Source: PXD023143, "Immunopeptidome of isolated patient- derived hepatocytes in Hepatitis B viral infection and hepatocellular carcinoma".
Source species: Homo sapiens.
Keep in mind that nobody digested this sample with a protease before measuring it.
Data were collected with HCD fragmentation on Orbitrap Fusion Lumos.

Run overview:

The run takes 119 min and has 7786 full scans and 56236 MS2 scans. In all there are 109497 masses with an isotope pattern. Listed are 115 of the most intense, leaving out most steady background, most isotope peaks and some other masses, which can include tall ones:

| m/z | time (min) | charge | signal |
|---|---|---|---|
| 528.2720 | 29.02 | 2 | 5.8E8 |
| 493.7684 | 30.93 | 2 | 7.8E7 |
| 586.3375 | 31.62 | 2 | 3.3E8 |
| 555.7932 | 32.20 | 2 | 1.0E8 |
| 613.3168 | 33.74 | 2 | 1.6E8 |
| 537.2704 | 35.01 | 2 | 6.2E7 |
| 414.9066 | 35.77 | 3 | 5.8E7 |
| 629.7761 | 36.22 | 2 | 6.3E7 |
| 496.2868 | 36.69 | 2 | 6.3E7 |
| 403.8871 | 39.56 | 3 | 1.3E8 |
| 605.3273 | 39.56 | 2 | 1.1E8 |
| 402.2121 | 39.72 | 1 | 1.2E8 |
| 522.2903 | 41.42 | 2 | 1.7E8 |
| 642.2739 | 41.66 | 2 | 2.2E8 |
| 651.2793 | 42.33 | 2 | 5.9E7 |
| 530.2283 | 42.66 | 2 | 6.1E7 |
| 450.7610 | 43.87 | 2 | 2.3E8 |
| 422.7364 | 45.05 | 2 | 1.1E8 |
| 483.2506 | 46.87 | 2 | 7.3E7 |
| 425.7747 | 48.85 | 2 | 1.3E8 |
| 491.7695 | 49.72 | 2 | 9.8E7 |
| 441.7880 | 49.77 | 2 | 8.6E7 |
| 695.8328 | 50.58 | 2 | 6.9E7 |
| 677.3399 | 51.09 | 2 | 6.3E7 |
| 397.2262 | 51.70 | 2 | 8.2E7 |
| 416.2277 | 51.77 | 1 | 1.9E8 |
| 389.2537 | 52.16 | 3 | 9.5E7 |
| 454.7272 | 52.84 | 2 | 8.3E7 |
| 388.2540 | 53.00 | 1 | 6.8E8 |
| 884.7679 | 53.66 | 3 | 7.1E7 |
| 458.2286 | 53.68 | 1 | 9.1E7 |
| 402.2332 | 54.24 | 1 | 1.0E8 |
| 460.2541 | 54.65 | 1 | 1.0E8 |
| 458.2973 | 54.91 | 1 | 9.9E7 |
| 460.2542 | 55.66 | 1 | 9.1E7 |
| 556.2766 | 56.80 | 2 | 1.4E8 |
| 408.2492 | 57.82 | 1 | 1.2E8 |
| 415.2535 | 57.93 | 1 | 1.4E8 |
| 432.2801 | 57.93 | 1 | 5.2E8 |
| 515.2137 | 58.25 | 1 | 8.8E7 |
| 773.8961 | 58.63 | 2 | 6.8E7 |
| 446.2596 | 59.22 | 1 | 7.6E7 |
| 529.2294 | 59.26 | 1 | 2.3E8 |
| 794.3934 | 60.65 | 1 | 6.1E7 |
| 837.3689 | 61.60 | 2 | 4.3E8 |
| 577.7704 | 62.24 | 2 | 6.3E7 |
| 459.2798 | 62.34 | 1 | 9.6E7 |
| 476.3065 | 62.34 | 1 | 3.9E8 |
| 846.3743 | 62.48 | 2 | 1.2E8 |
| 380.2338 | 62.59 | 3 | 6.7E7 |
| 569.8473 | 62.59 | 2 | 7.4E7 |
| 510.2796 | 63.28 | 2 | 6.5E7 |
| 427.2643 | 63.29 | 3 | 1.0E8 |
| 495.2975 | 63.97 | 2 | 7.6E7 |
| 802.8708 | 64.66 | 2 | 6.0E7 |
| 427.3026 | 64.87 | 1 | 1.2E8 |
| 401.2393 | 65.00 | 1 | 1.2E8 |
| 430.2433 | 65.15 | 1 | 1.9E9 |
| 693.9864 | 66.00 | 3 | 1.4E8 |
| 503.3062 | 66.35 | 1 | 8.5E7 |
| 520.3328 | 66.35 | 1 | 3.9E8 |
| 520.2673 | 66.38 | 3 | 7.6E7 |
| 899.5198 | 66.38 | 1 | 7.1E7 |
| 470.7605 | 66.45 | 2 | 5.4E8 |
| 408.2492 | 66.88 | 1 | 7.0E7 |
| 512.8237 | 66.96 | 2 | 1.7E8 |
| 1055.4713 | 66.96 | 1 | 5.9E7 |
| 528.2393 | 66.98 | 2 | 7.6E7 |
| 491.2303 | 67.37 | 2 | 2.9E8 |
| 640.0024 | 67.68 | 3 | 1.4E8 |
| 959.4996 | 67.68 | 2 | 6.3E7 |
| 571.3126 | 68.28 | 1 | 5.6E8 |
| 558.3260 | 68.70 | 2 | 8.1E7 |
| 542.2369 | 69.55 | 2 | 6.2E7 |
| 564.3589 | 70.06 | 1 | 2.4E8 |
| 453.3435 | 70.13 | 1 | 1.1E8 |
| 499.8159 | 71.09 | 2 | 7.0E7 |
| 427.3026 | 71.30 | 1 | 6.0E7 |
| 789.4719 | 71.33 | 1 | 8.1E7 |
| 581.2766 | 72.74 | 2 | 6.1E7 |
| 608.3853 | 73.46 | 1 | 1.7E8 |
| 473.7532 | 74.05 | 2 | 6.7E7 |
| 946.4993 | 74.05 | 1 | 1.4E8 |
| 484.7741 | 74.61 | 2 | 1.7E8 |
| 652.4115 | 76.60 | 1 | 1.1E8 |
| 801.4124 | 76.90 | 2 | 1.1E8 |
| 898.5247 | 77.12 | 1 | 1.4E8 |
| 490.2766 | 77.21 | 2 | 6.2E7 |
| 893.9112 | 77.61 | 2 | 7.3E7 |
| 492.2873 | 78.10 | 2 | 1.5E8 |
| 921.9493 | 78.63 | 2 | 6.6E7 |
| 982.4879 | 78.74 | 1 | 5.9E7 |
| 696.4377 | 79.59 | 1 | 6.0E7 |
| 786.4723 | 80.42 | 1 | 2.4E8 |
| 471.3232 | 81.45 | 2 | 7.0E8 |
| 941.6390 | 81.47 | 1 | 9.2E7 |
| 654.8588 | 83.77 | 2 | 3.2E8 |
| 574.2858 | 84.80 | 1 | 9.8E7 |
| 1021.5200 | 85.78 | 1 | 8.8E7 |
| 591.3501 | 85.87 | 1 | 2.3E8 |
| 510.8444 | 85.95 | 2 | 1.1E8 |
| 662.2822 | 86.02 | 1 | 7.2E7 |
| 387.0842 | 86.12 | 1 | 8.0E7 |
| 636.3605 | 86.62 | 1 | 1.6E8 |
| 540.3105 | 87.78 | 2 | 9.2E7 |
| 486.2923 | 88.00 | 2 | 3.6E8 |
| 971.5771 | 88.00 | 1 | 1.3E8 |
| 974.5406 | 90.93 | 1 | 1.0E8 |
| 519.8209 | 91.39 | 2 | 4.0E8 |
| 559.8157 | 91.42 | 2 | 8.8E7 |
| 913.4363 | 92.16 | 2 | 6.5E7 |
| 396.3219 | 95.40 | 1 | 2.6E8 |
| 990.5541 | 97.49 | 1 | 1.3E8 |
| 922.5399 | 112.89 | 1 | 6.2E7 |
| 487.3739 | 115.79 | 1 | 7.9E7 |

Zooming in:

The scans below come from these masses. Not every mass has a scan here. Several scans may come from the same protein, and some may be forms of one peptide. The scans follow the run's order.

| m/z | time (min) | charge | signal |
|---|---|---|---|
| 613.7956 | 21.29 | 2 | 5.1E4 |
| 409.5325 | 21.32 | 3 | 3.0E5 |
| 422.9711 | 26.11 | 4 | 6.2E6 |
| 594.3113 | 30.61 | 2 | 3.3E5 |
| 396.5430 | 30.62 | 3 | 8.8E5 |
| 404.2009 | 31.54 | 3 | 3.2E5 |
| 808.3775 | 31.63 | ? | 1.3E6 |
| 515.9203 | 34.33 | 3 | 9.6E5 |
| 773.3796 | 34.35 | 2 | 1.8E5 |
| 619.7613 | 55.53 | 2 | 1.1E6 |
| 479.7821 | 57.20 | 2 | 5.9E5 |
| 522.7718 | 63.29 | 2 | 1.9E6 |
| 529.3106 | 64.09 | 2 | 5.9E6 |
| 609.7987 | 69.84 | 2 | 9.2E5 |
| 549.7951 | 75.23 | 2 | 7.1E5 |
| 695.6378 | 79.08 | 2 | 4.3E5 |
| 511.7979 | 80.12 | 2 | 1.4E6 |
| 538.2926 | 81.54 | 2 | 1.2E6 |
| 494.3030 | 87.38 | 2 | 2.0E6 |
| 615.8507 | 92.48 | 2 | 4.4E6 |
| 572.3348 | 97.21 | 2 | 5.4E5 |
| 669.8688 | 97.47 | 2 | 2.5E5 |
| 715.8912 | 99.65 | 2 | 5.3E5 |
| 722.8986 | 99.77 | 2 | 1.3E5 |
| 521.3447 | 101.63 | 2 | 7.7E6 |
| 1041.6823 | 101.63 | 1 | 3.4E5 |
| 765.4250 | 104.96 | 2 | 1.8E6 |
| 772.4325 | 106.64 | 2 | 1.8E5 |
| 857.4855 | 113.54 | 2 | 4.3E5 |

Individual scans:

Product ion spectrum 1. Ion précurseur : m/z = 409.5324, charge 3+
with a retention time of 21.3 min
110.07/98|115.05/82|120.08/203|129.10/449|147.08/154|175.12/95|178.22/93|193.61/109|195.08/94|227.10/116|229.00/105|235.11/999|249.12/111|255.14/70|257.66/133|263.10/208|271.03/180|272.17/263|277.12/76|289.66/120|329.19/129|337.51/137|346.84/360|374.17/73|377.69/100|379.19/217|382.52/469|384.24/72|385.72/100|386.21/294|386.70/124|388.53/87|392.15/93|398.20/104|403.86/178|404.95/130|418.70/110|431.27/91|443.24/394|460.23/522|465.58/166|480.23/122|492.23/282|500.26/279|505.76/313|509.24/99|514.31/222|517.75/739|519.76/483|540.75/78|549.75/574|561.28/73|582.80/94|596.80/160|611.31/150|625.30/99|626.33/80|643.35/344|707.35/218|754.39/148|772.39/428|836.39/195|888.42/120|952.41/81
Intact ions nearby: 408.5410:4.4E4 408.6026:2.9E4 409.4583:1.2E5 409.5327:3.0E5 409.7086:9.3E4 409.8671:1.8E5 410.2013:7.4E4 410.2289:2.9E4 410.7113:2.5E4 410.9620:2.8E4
Assignment: KDFEEM[Oxidation]RKAG
ID confidence: very high, 99%
Source protein: Cytochrome c oxidase subunit 6C (COX6C, P09669)
Identified fragments: y9-CH4SO^2+ 517.75; y9^2+ 549.75; y8-CH4SO^2+ 460.23; y7-CH4SO 772.39; y6-CH4SO 643.35; y8^2+ 492.23; y5-CH4SO 514.31; y6 707.35; immonium F 120.08; y7 836.39; parent-NH3^3+ 403.86; y2 147.08; y5-CH4SO^2+ 257.66; y7-CH4SO^2+ 386.70; b7-CH4SO 888.42; y5^2+ 289.66; b2-NH3 227.10; y7^2+ 418.70; y4 431.27; b7 952.41; y9-H2O^2+ 540.75; y5-NH3 561.28; b3-NH3 374.17

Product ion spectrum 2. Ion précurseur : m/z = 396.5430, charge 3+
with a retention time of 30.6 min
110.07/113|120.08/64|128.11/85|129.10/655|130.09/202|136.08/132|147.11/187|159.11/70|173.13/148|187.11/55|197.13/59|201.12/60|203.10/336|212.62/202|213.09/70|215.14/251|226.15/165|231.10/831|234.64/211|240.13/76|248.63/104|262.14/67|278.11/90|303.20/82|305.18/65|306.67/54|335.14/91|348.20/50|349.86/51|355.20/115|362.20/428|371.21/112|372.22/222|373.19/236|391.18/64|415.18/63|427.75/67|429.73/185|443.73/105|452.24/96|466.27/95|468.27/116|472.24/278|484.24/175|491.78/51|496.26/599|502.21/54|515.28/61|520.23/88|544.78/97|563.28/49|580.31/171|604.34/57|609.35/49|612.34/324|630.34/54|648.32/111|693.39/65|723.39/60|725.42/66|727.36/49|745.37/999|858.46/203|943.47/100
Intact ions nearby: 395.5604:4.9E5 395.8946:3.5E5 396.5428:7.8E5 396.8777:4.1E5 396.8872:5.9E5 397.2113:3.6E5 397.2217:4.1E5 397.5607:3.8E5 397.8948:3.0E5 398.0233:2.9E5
Assignment: VTEIPKEEKD
ID confidence: very high, 99%
Source protein: 60 kDa heat shock protein, mitochondrial (HSPD1, P10809)
Identified fragments: y6 745.37; int. PKEEK 612.34; y6^2+ 373.19; y7 858.46; y7^2+ 429.73; int. PKEE 484.24; a2 173.13; int. PKE 355.20; y5 648.32; y9^2+ 544.78; y4 520.23; y2 262.14; y3 391.18; int. KEEK 515.28; b2 201.12; y4-H2O 502.21; y6-H2O 727.36

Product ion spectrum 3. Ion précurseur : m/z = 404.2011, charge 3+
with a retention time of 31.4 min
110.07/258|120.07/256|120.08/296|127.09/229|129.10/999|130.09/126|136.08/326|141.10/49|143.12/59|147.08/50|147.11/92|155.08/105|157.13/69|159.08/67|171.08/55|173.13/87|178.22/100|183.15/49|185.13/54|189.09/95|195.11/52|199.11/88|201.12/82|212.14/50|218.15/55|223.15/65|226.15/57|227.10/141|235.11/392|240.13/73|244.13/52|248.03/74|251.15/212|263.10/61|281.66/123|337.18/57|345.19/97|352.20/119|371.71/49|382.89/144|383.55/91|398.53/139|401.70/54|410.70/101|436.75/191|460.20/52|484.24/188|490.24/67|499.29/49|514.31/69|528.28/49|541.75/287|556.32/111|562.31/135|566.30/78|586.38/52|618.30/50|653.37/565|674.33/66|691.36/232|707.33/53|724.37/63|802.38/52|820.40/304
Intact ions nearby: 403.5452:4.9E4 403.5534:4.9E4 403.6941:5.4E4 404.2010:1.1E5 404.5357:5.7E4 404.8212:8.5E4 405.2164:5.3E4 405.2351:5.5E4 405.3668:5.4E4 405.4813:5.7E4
Compared with scan 1, this peptide measures about 15.99 Da lighter. The peaks in common include scan 1's y2. Moved by the same mass, divided by the ion's charge: that scan's y5^2+ to 281.66, y6 to 691.36, y7 to 820.40, y7^2+ to 410.70, y8^2+ to 484.24.
Assignment: KDFEEMRKAG
ID confidence: very high, 99%
Source protein: Cytochrome c oxidase subunit 6C (COX6C, P09669)
Identified fragments: y7 820.40; immonium F 120.08; y9^2+ 541.75; y6 691.36; y8^2+ 484.24; b2-NH3 227.10; parent-NH3^3+ 398.53; y5 562.31; y5^2+ 281.66; y7^2+ 410.70; y6-NH3 674.33; y6-H2O^2+ 337.18; y7-H2O^2+ 401.70; b7-NH3^2+ 460.20; b2 244.13; y7-H2O 802.38; y2 147.08

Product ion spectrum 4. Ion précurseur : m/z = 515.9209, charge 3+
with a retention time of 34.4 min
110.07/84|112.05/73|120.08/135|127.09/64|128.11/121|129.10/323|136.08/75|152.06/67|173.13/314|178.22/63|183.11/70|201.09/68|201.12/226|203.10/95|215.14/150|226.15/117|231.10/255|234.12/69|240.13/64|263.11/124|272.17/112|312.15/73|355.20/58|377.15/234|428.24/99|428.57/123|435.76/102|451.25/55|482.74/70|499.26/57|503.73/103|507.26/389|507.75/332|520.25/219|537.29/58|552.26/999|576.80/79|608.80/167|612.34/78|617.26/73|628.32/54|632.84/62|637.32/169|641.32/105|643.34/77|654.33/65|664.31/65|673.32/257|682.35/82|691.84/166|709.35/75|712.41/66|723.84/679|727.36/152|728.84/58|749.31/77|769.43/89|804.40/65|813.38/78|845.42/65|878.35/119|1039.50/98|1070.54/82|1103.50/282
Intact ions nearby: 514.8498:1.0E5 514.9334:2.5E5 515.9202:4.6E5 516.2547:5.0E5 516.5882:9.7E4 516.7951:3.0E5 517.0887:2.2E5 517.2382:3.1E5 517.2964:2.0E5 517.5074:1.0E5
Against scan 2, this peptide measures about 358.13 Da heavier. Recurring here: that scan's b2. Moved by the same mass, divided by the ion's charge: scan 2's y3 to 749.31 (y7 here), y4 to 878.35 (y8 here), y6 to 1103.50 (y10 here), y6^2+ to 552.26 (y10^2+ here), y7^2+ to 608.80 (y11^2+ here).
Assignment: VTEIPKEEKDPGM[Oxidation]G
ID confidence: very high, 99%
Source protein: 60 kDa heat shock protein, mitochondrial (HSPD1, P10809)
Identified fragments: y10^2+ 552.26; y13^2+ 723.84; a2 173.13; y10 1103.50; y12^2+ 673.32; int. TE 231.10; y4 377.15; b2 201.12; y10-CH4SO^2+ 520.25; y11^2+ 608.80; y13-CH4SO^2+ 691.84; int. PKEEKD 727.36; y8 878.35; int. PK 226.15; y12-CH4SO^2+ 641.32; y9^2+ 503.73; y10-CH4SO 1039.50; int. TE-CO 203.10; y11-CH4SO^2+ 576.80; y7 749.31; b3-H2O 312.15; b2-H2O 183.11; y12-H2O^2+ 664.31; int. PKE 355.20

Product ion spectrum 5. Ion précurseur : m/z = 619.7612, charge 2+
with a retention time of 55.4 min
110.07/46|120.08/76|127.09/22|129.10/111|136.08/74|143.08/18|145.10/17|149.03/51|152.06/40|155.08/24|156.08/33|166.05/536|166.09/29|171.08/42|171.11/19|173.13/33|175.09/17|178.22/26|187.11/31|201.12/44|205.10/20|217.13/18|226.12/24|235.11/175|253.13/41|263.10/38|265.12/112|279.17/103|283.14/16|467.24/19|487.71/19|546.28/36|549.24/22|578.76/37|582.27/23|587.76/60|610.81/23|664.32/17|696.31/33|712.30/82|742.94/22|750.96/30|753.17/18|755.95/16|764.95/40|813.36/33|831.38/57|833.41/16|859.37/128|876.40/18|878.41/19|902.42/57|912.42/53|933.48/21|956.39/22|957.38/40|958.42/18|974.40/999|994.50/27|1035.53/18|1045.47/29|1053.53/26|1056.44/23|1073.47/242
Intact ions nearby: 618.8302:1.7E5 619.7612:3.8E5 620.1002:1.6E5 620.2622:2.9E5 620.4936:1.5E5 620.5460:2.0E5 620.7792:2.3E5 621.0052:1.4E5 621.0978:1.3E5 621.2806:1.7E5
Assignment: DFYRNYDVM[Oxidation]
ID confidence: very high, 99%
Source protein: Cytochrome c oxidase subunit 6C (COX6C, P09669)
Identified fragments: b7 974.40; y1 166.05; b8 1073.47; a2 235.11; b6 859.37; y2 265.12; immonium F 120.08; immonium Y 136.08; parent-CH4SO^2+ 587.76; a6 831.38; y7-CH4SO 912.42; y2-CH4SO 201.12; b7-NH3 957.38; b2 263.10; b5 696.31; y6 813.36; a8 1045.47; b8-NH3 1056.44; b4 582.27; int. RNYD 549.24; b7-H2O 956.39; b7^2+ 487.71; int. FYR 467.24

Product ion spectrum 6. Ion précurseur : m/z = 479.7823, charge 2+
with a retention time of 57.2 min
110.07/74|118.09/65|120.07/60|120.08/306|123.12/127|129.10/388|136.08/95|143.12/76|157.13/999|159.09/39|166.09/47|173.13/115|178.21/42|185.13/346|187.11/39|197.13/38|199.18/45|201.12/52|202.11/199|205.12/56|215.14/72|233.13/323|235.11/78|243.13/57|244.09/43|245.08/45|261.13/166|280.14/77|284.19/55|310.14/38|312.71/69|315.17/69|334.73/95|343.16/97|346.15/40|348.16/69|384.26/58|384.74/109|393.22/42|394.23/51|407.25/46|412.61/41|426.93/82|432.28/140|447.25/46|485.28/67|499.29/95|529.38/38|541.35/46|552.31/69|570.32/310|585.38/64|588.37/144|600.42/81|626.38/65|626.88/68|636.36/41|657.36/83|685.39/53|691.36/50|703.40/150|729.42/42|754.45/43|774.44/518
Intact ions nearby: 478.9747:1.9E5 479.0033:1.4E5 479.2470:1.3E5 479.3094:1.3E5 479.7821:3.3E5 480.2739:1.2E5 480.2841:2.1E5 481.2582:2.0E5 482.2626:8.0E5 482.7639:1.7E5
Assignment: AIADGVKVSV
ID confidence: very high, 99%
Source protein: Urocanate hydratase (UROC1, Q96N76)
Identified fragments: a2 157.13; y8 774.44; b2 185.13; y7 703.40; y6 588.37; y4 432.28; int. ADGV 343.16; y1 118.09; int. GVKV 384.26; y2 205.12; y7-H2O 685.39; b8 754.45; int. ADG 244.09; y2-H2O 187.11

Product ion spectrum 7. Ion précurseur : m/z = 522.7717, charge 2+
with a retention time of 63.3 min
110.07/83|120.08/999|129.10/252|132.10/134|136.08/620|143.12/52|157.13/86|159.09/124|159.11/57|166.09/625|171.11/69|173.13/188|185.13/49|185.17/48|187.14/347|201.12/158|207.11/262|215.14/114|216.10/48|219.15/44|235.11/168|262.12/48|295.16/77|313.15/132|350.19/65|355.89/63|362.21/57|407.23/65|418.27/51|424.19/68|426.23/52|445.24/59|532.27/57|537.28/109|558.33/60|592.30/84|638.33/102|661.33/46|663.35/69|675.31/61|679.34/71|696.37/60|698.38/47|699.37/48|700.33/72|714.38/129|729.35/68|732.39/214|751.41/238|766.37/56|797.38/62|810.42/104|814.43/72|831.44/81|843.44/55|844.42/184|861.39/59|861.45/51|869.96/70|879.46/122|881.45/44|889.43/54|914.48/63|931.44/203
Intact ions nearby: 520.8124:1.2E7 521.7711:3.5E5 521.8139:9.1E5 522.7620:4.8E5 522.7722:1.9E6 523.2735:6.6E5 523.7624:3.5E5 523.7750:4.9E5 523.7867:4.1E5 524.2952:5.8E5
Assignment: ISSKAASSFF
ID confidence: very high, 99%
Source protein: Spatacsin (SPG11, Q96JI7)
Identified fragments: immonium F 120.08; y1 166.09; b8 732.39; y9 931.44; a2 173.13; y8 844.42; b2 201.12; y2 313.15; b8-H2O 714.38; b9 879.46; b6 558.33; b9-H2O 861.45

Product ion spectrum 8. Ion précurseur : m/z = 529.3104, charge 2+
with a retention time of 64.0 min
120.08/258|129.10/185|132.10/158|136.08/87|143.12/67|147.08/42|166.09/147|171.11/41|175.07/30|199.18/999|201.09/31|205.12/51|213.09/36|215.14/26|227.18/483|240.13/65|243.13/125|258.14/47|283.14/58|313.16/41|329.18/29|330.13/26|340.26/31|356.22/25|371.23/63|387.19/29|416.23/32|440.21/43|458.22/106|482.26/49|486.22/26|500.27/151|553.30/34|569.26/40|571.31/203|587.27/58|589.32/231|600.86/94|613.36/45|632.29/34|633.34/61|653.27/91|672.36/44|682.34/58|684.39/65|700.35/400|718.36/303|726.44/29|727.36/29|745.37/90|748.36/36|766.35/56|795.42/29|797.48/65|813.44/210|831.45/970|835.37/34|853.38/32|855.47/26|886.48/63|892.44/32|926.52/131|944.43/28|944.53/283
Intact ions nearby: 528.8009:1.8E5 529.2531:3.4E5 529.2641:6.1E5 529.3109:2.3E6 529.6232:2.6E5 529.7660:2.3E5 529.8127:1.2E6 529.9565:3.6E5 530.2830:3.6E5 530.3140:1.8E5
Assignment: ILLEKEAEL
ID confidence: very high, 99%
Source protein: Septin-2 (SEPTIN2, Q15019)
Identified fragments: a2 199.18; y7 831.45; b2 227.18; y6-H2O 700.35; y6 718.36; y8 944.53; y5 589.32; y7-H2O 813.44; y5-H2O 571.31; y1 132.10; int. LEKE 500.27; b8 926.52; y2-H2O 243.13; int. EKEA 458.22; int. EK-H2O 240.13; b7 797.48; int. LEK 371.23; int. EK 258.14; y7^2+ 416.23; int. EA 201.09; b3 340.26; int. KEA 329.18; b6 726.44; int. EKE 387.19; int. EAE 330.13; int. LLE 356.22

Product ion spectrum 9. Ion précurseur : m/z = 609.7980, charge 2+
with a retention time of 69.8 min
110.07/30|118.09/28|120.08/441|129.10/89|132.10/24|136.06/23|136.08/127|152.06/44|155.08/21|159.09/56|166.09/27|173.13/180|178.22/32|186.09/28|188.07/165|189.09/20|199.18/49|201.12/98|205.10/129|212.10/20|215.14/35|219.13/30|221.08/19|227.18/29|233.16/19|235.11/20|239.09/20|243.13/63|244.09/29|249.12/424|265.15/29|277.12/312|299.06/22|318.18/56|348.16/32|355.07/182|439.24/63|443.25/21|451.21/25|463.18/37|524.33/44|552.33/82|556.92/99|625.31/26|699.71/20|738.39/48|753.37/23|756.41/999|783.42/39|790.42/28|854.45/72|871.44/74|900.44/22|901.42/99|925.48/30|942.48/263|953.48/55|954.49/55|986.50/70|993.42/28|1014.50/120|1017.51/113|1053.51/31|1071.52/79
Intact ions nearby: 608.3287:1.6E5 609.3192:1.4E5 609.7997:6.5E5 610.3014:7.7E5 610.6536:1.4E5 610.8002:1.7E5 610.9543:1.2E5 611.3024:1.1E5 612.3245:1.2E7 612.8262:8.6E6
Assignment: FEADPRGQLW
ID confidence: very high, 99%
Source protein: UMP-CMP kinase 2, mitochondrial (CMPK2, Q5EBM0)
Identified fragments: y6 756.41; immonium F 120.08; a2 249.12; b2 277.12; y8 942.48; y1 205.10; b9 1014.50; b8 901.42; int. PRGQL 552.33; y9 1071.52; y7 871.44; a9 986.50; int. PRGQ 439.24; y2 318.18; immonium W 159.09; b4 463.18; b3 348.16; y9-H2O 1053.51; b8^2+ 451.21

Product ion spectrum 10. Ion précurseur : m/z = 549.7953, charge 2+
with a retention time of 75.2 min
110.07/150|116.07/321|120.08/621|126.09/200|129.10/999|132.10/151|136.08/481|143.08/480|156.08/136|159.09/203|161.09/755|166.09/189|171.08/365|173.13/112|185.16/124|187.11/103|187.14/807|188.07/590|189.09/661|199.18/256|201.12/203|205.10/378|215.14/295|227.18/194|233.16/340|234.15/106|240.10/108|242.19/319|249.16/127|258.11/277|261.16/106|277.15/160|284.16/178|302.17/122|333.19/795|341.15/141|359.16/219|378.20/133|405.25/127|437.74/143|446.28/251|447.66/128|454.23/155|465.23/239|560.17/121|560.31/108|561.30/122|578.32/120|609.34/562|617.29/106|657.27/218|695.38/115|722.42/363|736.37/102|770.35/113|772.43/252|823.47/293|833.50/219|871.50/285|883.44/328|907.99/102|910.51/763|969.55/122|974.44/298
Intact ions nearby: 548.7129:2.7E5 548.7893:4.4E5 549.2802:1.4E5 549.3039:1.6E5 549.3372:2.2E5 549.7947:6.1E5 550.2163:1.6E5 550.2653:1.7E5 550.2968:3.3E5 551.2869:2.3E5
Assignment: STSTLYLKW
ID confidence: very high, 99%
Source protein: Leukemia inhibitory factor receptor (LIFR, P42702)
Identified fragments: y2 333.19; y7 910.51; a2 161.09; b2 189.09; y4 609.34; immonium Y 136.08; y1 205.10; b2-H2O 171.08; y5 722.42; y6 823.47; b3-H2O 258.11; y3 446.28; int. STLY 465.23; b4-H2O 359.16; immonium W 159.09; int. STL-H2O 284.16; int. TLY 378.20; int. YLK 405.25; int. STL 302.17

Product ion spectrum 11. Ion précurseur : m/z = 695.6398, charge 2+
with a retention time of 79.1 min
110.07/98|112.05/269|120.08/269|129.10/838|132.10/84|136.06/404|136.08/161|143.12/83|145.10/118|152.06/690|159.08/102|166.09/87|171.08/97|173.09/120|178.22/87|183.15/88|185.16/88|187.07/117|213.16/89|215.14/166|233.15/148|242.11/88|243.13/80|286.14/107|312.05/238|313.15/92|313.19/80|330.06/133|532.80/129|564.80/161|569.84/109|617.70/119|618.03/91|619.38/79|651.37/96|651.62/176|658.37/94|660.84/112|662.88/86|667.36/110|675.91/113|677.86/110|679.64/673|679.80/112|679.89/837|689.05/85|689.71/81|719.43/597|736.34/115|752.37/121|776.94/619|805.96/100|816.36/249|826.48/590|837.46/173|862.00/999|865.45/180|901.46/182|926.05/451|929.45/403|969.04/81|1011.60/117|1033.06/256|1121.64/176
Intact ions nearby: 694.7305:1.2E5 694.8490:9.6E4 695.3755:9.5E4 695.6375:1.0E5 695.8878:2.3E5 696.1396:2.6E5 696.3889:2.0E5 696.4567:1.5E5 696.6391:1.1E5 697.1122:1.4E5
Assignment: no peptide assigned

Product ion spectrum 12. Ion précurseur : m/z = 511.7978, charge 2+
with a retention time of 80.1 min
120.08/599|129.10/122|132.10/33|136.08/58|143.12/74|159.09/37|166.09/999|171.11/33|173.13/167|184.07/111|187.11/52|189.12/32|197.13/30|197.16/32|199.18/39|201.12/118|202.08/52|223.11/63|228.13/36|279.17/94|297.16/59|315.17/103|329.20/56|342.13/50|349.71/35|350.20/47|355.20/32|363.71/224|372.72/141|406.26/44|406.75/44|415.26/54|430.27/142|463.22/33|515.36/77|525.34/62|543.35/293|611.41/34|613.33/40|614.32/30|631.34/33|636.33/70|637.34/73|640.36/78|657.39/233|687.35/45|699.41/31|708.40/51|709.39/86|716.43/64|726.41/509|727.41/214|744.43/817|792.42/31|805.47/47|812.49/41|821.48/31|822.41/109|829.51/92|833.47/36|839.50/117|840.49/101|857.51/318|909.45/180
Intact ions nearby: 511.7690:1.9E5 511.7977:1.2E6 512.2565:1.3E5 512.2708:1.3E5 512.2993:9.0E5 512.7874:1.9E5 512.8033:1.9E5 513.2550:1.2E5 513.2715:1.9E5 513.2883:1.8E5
Assignment: KSTLINSLF
ID confidence: high, 90%
Source protein: Septin-2 (SEPTIN2, Q15019) (or a close relative)
Identified fragments: y1 166.09; b7 744.43; immonium F 120.08; b7-H2O 726.41; b8 857.51; b5 543.35; b6 657.39; b7-H2O^2+ 363.71; b7-NH3 727.41; int. SL-CO 173.13; b4 430.27; b7^2+ 372.72; int. SL 201.12; b8-H2O 839.50; int. NS-H2O 184.07; int. INS 315.17; b8-NH3 840.49; y2 279.17; a8 829.51; b6-NH3 640.36; a5 515.36; a7 716.43; b5-H2O 525.34; int. INS-H2O 297.16; b6^2+ 329.20; int. STLI 415.26; int. NS 202.08; int. IN 228.13; y4-NH3 463.22

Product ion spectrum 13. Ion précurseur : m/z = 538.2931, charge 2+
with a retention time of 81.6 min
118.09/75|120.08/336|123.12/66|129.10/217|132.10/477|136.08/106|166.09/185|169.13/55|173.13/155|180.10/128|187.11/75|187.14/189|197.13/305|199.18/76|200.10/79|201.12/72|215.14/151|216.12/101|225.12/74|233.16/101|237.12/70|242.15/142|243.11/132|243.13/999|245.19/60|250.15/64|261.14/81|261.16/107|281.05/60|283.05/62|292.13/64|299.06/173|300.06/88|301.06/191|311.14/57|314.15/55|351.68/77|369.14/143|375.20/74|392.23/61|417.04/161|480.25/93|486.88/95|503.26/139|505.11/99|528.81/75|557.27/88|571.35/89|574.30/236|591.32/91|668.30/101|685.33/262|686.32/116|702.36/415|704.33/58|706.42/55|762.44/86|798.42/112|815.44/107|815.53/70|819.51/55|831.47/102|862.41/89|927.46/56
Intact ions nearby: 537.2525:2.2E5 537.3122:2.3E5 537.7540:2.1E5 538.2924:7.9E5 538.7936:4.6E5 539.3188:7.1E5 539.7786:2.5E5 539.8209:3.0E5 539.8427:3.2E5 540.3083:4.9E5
Assignment: FLNQAQIEL
ID confidence: very high, 99%
Source protein: Dual specificity tyrosine-phosphorylation-regulated kinase 1B (DYRK1B, Q9Y463)
Identified fragments: y2-H2O 243.13; y1 132.10; b6 702.36; immonium F 120.08; b6-NH3 685.33; b5 574.30; int. QI 242.15; b4 503.26; int. NQ 243.11; b7-NH3 798.42; b2 261.16; b7 815.44; a2 233.16; b5-NH3 557.27; y2 261.14; int. QA 200.10; b3 375.20; b8-NH3 927.46; int. NQA 314.15

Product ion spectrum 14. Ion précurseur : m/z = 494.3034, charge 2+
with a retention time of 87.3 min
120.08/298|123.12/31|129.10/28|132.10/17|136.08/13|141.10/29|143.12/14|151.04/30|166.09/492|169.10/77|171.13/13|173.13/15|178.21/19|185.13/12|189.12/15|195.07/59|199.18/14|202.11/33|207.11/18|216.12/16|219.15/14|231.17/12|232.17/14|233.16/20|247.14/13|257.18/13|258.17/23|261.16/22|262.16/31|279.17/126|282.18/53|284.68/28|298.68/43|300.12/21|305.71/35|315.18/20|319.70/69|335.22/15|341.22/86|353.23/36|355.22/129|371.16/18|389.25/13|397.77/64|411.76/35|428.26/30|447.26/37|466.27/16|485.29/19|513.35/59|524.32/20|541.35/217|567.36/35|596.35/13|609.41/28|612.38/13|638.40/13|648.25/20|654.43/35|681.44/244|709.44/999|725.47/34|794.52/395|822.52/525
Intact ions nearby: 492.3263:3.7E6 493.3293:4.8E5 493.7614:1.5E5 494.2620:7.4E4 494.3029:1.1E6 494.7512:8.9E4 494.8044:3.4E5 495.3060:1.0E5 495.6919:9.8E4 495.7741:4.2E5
Assignment: GTRLLPALF
ID confidence: very high, 99%
Source protein: Apolipoprotein C-II (APOC2, P02655)
Identified fragments: b7 709.44; b8 822.52; y1 166.09; a8 794.52; immonium F 120.08; a7 681.44; b5 541.35; b7^2+ 355.22; y2 279.17; int. PA 169.10; b6^2+ 319.70; a5 513.35; int. LPA 282.18; y4 447.26; b8^2+ 411.76; b4 428.26; int. PA-CO 141.10; y2-H2O 261.16; b3 315.18; b5-NH3 524.32; b6 638.40; int. AL 185.13

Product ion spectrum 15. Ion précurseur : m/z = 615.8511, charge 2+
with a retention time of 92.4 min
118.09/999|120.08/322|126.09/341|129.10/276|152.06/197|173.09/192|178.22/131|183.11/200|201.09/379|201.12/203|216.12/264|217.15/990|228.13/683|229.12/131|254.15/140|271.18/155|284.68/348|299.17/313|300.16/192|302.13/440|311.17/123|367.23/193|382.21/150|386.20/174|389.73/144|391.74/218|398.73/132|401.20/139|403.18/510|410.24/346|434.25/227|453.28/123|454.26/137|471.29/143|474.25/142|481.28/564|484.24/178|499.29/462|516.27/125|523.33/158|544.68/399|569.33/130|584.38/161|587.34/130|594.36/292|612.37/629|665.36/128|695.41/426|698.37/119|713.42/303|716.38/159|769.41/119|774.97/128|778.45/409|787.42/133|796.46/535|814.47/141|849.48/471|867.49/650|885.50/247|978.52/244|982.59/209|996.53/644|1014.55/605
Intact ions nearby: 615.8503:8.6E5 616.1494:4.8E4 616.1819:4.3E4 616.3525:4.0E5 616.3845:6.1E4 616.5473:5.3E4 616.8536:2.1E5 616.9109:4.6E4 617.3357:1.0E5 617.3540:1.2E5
Assignment: AGVASLLTTAEVV
ID confidence: very high, 99%
Source protein: 60 kDa heat shock protein, mitochondrial (HSPD1, P10809)
Identified fragments: y1 118.09; y2 217.15; b3 228.13; b10-H2O 867.49; b11-H2O 996.53; b7 612.37; b11 1014.55; b6-H2O 481.28; b9-H2O 796.46; int. TTAE 403.18; b6 499.29; int. TAE 302.13; b8-H2O 695.41; int. AE 201.09; b4 299.17; b8 713.42; b7-H2O 594.36; b10 885.50; int. SL 201.12; int. SL-H2O 183.11; int. AEV 300.16; int. TA 173.09; b5 386.20; a7 584.38; a4 271.18; a6 471.29; b9 814.47; int. TAEV 401.20; int. EV 229.12

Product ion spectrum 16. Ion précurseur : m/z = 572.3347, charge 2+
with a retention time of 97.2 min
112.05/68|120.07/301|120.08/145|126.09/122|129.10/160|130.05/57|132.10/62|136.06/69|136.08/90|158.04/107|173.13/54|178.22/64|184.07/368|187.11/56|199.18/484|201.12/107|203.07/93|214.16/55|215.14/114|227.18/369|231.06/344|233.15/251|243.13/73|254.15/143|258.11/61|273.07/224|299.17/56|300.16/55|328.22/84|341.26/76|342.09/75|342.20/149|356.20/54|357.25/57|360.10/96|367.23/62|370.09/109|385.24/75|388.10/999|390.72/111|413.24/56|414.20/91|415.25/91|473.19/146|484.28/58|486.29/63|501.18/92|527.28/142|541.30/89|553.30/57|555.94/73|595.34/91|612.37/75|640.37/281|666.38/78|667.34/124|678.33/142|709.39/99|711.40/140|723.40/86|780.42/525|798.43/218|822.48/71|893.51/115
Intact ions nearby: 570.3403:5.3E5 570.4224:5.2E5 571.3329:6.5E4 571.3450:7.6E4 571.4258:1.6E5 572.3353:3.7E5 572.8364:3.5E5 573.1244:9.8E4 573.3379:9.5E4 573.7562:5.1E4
Assignment: LLDAAGVASLLT
ID confidence: very high, 99%
Source protein: 60 kDa heat shock protein, mitochondrial (HSPD1, P10809)
Identified fragments: b9-H2O 780.42; a2 199.18; b2 227.18; y1 120.07; b7 640.37; y2 233.15; b9 798.43; b3 342.20; b8 711.40; b10-H2O 893.51; y2-H2O 215.14; y4-H2O 415.25; b6 541.30; y3-H2O 328.22; a7 612.37; a4 385.24; y5-H2O 486.29; int. DAA 258.11; b5 484.28; b4 413.24; int. AAGV 299.17; int. LDA 300.16

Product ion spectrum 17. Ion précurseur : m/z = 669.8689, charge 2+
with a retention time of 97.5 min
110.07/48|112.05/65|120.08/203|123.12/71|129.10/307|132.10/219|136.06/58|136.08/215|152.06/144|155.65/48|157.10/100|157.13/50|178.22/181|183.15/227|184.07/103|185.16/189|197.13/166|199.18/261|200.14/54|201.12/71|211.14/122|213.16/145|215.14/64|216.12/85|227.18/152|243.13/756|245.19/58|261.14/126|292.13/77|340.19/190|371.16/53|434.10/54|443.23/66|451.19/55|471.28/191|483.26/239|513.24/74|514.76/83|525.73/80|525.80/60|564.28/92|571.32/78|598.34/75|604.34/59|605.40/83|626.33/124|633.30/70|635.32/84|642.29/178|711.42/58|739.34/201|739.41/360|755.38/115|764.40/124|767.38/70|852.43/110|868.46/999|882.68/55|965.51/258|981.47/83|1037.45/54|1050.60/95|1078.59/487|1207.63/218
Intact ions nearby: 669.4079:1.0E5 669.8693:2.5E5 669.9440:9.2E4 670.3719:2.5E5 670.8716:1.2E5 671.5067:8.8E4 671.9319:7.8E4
Assignment: LLFDHLEPIEL
ID confidence: very high, 99%
Source protein: Ras guanyl-releasing protein 3 (RASGRP3, Q8IV61)
Identified fragments: b7 868.46; y2-H2O 243.13; b9 1078.59; b6 739.41; a2 199.18; b8 965.51; b8^2+ 483.26; int. PI-CO 183.15; y1 132.10; b10 1207.63; immonium F 120.08; y4 471.28; int. LEP 340.19; b2 227.18; y2 261.14; b5 626.33; int. PI 211.14; a9 1050.60; a5 598.34; int. LFDH 513.24; a6 711.42; immonium H 110.07

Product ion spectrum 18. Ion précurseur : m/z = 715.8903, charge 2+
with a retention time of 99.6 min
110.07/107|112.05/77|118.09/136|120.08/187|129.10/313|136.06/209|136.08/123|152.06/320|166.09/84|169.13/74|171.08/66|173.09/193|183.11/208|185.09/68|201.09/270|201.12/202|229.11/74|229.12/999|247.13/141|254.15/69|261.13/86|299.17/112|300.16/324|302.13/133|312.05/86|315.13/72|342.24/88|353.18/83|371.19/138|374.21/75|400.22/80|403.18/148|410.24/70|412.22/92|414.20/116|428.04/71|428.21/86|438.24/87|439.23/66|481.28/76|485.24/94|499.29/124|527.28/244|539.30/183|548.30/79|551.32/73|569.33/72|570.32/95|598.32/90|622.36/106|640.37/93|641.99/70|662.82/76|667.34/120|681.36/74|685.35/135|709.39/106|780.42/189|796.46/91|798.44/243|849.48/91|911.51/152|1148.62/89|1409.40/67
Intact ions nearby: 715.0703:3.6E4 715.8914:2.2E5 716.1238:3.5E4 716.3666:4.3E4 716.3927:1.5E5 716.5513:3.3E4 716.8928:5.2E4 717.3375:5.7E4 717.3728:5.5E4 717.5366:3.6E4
Assignment: LDAAGVASLLTTAEV
ID confidence: very high, 99%
Source protein: 60 kDa heat shock protein, mitochondrial (HSPD1, P10809)
Identified fragments: b2 229.12; b3 300.16; b6 527.28; b9 798.44; a2 201.12; b9-H2O 780.42; b10 911.51; int. TTAE 403.18; y2 247.13; b4 371.19; y1 118.09; b8 685.35; int. TAE 302.13; a6 499.29; b8-H2O 667.34; int. AAGV 299.17; a7 570.32; b7 598.32; b5 428.21; b4-H2O 353.18; a5 400.22; int. DAAG 315.13

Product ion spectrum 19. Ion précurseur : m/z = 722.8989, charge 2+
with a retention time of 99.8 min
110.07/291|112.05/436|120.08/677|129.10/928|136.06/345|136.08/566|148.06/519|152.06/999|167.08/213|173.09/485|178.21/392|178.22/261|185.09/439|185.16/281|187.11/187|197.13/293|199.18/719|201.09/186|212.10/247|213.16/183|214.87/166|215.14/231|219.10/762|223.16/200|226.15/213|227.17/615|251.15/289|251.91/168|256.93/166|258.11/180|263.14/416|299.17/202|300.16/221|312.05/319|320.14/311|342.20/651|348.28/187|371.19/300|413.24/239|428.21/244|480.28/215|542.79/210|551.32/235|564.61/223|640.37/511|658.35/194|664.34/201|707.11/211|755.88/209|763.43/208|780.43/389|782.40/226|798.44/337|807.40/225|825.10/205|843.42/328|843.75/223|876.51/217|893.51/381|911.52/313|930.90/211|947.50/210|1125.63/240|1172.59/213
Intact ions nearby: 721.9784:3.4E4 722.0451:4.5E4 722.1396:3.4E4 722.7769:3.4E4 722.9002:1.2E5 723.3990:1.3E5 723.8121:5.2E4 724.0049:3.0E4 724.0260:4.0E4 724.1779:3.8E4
Compared with scan 16, the neutral mass is about 301.13 Da heavier. Recurring here: scan 16's b2, b3, b4, b7 and b9.
Assignment: LLDAAGVASLLTTAE
ID confidence: very high, 99%
Source protein: 60 kDa heat shock protein, mitochondrial (HSPD1, P10809)
Identified fragments: y2 219.10; a2 199.18; b3 342.20; b2 227.17; y1 148.06; b7 640.37; b9-H2O 780.43; b10-H2O 893.51; b9 798.44; b10 911.52; y3 320.14; int. LDAA 371.19; b4 413.24; int. LDA 300.16; int. AAGV 299.17; y2-H2O 201.09; int. DAA 258.11

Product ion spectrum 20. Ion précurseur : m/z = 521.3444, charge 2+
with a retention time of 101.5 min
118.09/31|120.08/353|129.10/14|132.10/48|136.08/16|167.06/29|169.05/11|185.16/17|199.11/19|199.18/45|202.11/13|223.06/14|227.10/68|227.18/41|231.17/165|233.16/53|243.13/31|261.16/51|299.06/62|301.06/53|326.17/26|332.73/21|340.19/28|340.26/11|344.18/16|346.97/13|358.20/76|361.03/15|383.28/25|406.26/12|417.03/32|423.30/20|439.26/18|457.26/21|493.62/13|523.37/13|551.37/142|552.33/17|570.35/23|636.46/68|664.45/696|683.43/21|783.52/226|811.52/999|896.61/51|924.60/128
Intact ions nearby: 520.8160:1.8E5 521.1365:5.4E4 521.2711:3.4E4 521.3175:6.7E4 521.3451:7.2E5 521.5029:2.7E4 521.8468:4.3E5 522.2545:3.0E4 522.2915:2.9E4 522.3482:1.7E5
Assignment: RLLPALFLV
ID confidence: very high, 99%
Source protein: Apolipoprotein C-II (APOC2, P02655)
Identified fragments: b7 811.52; b6 664.45; immonium F 120.08; a7 783.52; y2 231.17; b5 551.37; b8 924.60; a6 636.46; int. LF-CO 233.16; int. LF 261.16; a8 896.61; int. LL-CO 199.18; int. LL 227.18; y1 118.09; b3 383.28; b6^2+ 332.73; a5 523.37; b7^2+ 406.26

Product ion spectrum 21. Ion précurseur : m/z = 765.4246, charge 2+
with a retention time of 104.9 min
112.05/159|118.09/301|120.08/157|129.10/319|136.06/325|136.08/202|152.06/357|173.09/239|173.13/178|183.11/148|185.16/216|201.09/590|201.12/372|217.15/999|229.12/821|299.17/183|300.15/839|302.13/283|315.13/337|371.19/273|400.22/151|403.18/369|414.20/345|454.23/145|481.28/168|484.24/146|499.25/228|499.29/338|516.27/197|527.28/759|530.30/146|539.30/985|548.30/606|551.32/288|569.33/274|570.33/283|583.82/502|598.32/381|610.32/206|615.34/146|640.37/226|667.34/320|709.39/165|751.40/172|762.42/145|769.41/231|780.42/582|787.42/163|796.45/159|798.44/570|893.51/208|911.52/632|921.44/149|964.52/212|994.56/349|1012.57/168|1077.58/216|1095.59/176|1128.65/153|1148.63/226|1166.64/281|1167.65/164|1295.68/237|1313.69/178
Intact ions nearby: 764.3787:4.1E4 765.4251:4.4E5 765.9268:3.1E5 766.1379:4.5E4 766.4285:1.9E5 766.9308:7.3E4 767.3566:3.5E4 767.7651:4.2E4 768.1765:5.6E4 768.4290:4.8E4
Against scan 18, the neutral mass is about 99.07 Da heavier. The peaks in common include that scan's b2, b3, b4, b6, b7, b9, b10 and y1.
Assignment: LDAAGVASLLTTAEVV
ID confidence: very high, 99%
Source protein: 60 kDa heat shock protein, mitochondrial (HSPD1, P10809)
Identified fragments: y2 217.15; b3 300.15; b2 229.12; b6 527.28; b10 911.52; int. AE 201.09; b9-H2O 780.42; b9 798.44; b7 598.32; a2 201.12; int. TTAE 403.18; b11-H2O 994.56; a6 499.29; int. DAAG 315.13; b8-H2O 667.34; y1 118.09; a7 570.33; int. TAE 302.13; b13-H2O 1166.64; b4 371.19; int. TA 173.09; b14-H2O 1295.68; b10-H2O 893.51; int. AAGV 299.17; b14 1313.69; b12-H2O 1095.59; b11 1012.57

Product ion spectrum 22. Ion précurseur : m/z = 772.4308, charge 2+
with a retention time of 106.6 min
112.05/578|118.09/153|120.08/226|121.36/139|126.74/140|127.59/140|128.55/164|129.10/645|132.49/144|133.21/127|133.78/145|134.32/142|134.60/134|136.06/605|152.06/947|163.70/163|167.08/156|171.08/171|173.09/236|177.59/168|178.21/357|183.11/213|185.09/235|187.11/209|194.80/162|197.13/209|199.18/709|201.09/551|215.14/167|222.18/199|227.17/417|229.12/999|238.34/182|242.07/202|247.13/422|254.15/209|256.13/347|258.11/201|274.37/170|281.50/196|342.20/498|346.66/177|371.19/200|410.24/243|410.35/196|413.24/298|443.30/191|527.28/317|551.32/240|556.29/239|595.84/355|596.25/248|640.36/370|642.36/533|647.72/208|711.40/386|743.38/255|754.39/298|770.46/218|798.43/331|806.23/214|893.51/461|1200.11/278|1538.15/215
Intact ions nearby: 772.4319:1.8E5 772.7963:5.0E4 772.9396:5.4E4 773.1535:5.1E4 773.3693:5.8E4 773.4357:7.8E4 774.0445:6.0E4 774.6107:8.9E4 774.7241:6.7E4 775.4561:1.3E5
Against scan 19, this peptide measures about 99.06 Da heavier. The peaks in common include scan 19's b2, b3, b4, b7 and b9. Moved by the same mass: scan 19's y1 to 247.13 (y2 here).
Assignment: LLDAAGVASLLTTAEV
ID confidence: very high, 99%
Source protein: 60 kDa heat shock protein, mitochondrial (HSPD1, P10809)
Identified fragments: y2-H2O 229.12; a2 199.18; b3 342.20; b10-H2O 893.51; y2 247.13; b2 227.17; b8 711.40; b7 640.36; b9 798.43; b4 413.24; int. DAA 258.11; int. LDAA 371.19; y1 118.09

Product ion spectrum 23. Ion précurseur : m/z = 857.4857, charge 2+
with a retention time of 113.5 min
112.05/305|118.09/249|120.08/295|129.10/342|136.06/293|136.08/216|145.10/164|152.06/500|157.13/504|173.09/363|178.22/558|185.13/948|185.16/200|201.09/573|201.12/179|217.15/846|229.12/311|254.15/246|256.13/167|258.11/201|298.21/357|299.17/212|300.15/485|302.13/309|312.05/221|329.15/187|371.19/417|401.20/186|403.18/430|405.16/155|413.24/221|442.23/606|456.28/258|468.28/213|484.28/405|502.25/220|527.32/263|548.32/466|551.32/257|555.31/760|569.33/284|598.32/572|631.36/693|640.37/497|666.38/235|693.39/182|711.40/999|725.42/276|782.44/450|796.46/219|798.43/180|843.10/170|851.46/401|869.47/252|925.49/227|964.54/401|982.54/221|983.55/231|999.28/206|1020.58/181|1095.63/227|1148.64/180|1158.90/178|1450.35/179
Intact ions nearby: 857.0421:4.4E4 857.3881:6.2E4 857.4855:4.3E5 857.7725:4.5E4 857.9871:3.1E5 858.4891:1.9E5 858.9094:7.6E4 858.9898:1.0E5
Against scan 21, the neutral mass is about 184.12 Da heavier. Recurring here: that scan's y1 and y2. Shifted by that mass: scan 21's b2 to 413.24 (b4 here), b3 to 484.28 (b5 here), b4 to 555.31 (b6 here), b6 to 711.40 (b8 here), b7 to 782.44 (b9 here).
Assignment: ALLDAAGVASLLTTAEVV
ID confidence: very high, 99%
Source protein: 60 kDa heat shock protein, mitochondrial (HSPD1, P10809)
Identified fragments: b8 711.40; b2 185.13; y2 217.15; b6 555.31; a2 157.13; int. LDA 300.15; b9 782.44; int. TTAE 403.18; int. LDAA 371.19; b5 484.28; b10-H2O 851.46; b11-H2O 964.54; b3 298.21; int. TAE 302.13; a6 527.32; a5 456.28; b10 869.47; y1 118.09; b12 1095.63; b4 413.24; int. AAGV 299.17; int. DAA 258.11; int. TAEV 401.20; b8-H2O 693.39

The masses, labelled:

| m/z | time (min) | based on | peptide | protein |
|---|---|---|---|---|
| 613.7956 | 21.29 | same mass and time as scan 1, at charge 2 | KDFEEM[Oxidation]RKAG | COX6C |
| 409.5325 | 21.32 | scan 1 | KDFEEM[Oxidation]RKAG | COX6C |
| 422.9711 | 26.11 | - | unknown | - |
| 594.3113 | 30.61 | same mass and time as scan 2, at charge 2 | VTEIPKEEKD | HSPD1 |
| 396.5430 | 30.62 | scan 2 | VTEIPKEEKD | HSPD1 |
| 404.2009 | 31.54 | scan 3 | KDFEEMRKAG | COX6C |
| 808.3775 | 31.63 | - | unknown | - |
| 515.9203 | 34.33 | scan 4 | VTEIPKEEKDPGM[Oxidation]G | HSPD1 |
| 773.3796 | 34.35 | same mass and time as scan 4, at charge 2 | VTEIPKEEKDPGM[Oxidation]G | HSPD1 |
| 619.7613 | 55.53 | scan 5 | DFYRNYDVM[Oxidation] | COX6C |
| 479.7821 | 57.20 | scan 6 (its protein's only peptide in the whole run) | AIADGVKVSV | UROC1 (rests on one peptide) |
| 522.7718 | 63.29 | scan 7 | ISSKAASSFF | SPG11 |
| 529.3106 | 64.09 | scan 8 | ILLEKEAEL | SEPTIN2 |
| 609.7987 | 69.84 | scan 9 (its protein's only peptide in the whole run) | FEADPRGQLW | CMPK2 (rests on one peptide) |
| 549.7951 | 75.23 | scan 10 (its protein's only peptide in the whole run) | STSTLYLKW | LIFR (rests on one peptide) |
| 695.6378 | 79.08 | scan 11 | unknown | - |
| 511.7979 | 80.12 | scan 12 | KSTLINSLF | SEPTIN2 (or a close relative) |
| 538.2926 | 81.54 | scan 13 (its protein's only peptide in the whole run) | FLNQAQIEL | DYRK1B (rests on one peptide) |
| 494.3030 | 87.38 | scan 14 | GTRLLPALF | APOC2 |
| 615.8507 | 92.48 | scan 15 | AGVASLLTTAEVV | HSPD1 |
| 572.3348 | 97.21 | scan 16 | LLDAAGVASLLT | HSPD1 |
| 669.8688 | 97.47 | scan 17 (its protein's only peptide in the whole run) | LLFDHLEPIEL | RASGRP3 (rests on one peptide) |
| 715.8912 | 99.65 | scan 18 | LDAAGVASLLTTAEV | HSPD1 |
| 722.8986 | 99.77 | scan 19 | LLDAAGVASLLTTAE | HSPD1 |
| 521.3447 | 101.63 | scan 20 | RLLPALFLV | APOC2 |
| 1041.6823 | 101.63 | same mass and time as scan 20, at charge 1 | RLLPALFLV | APOC2 |
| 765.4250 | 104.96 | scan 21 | LDAAGVASLLTTAEVV | HSPD1 |
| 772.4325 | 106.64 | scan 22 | LLDAAGVASLLTTAEV | HSPD1 |
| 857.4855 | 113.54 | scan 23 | ALLDAAGVASLLTTAEVV | HSPD1 |

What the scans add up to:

- Scans 1, 3 and 5: 2 peptides of Cytochrome c oxidase subunit 6C (COX6C, P09669). These scans cover residues 51-69 of its 75 residues.
- Scans 2, 4, 15, 16, 18, 19, 21, 22 and 23: 9 peptides of 60 kDa heat shock protein, mitochondrial (HSPD1, P10809). These scans cover residues 528-559 of its 573 residues.
- Scans 8 and 12: 2 peptides of Septin-2 (SEPTIN2, Q15019). These scans cover residues 50-58 and 321-329 of its 361 residues. 1 of the peptides could also come from a close relative.
- Scans 14 and 20: 2 peptides of Apolipoprotein C-II (APOC2, P02655). These scans cover residues 2-12 of its 101 residues.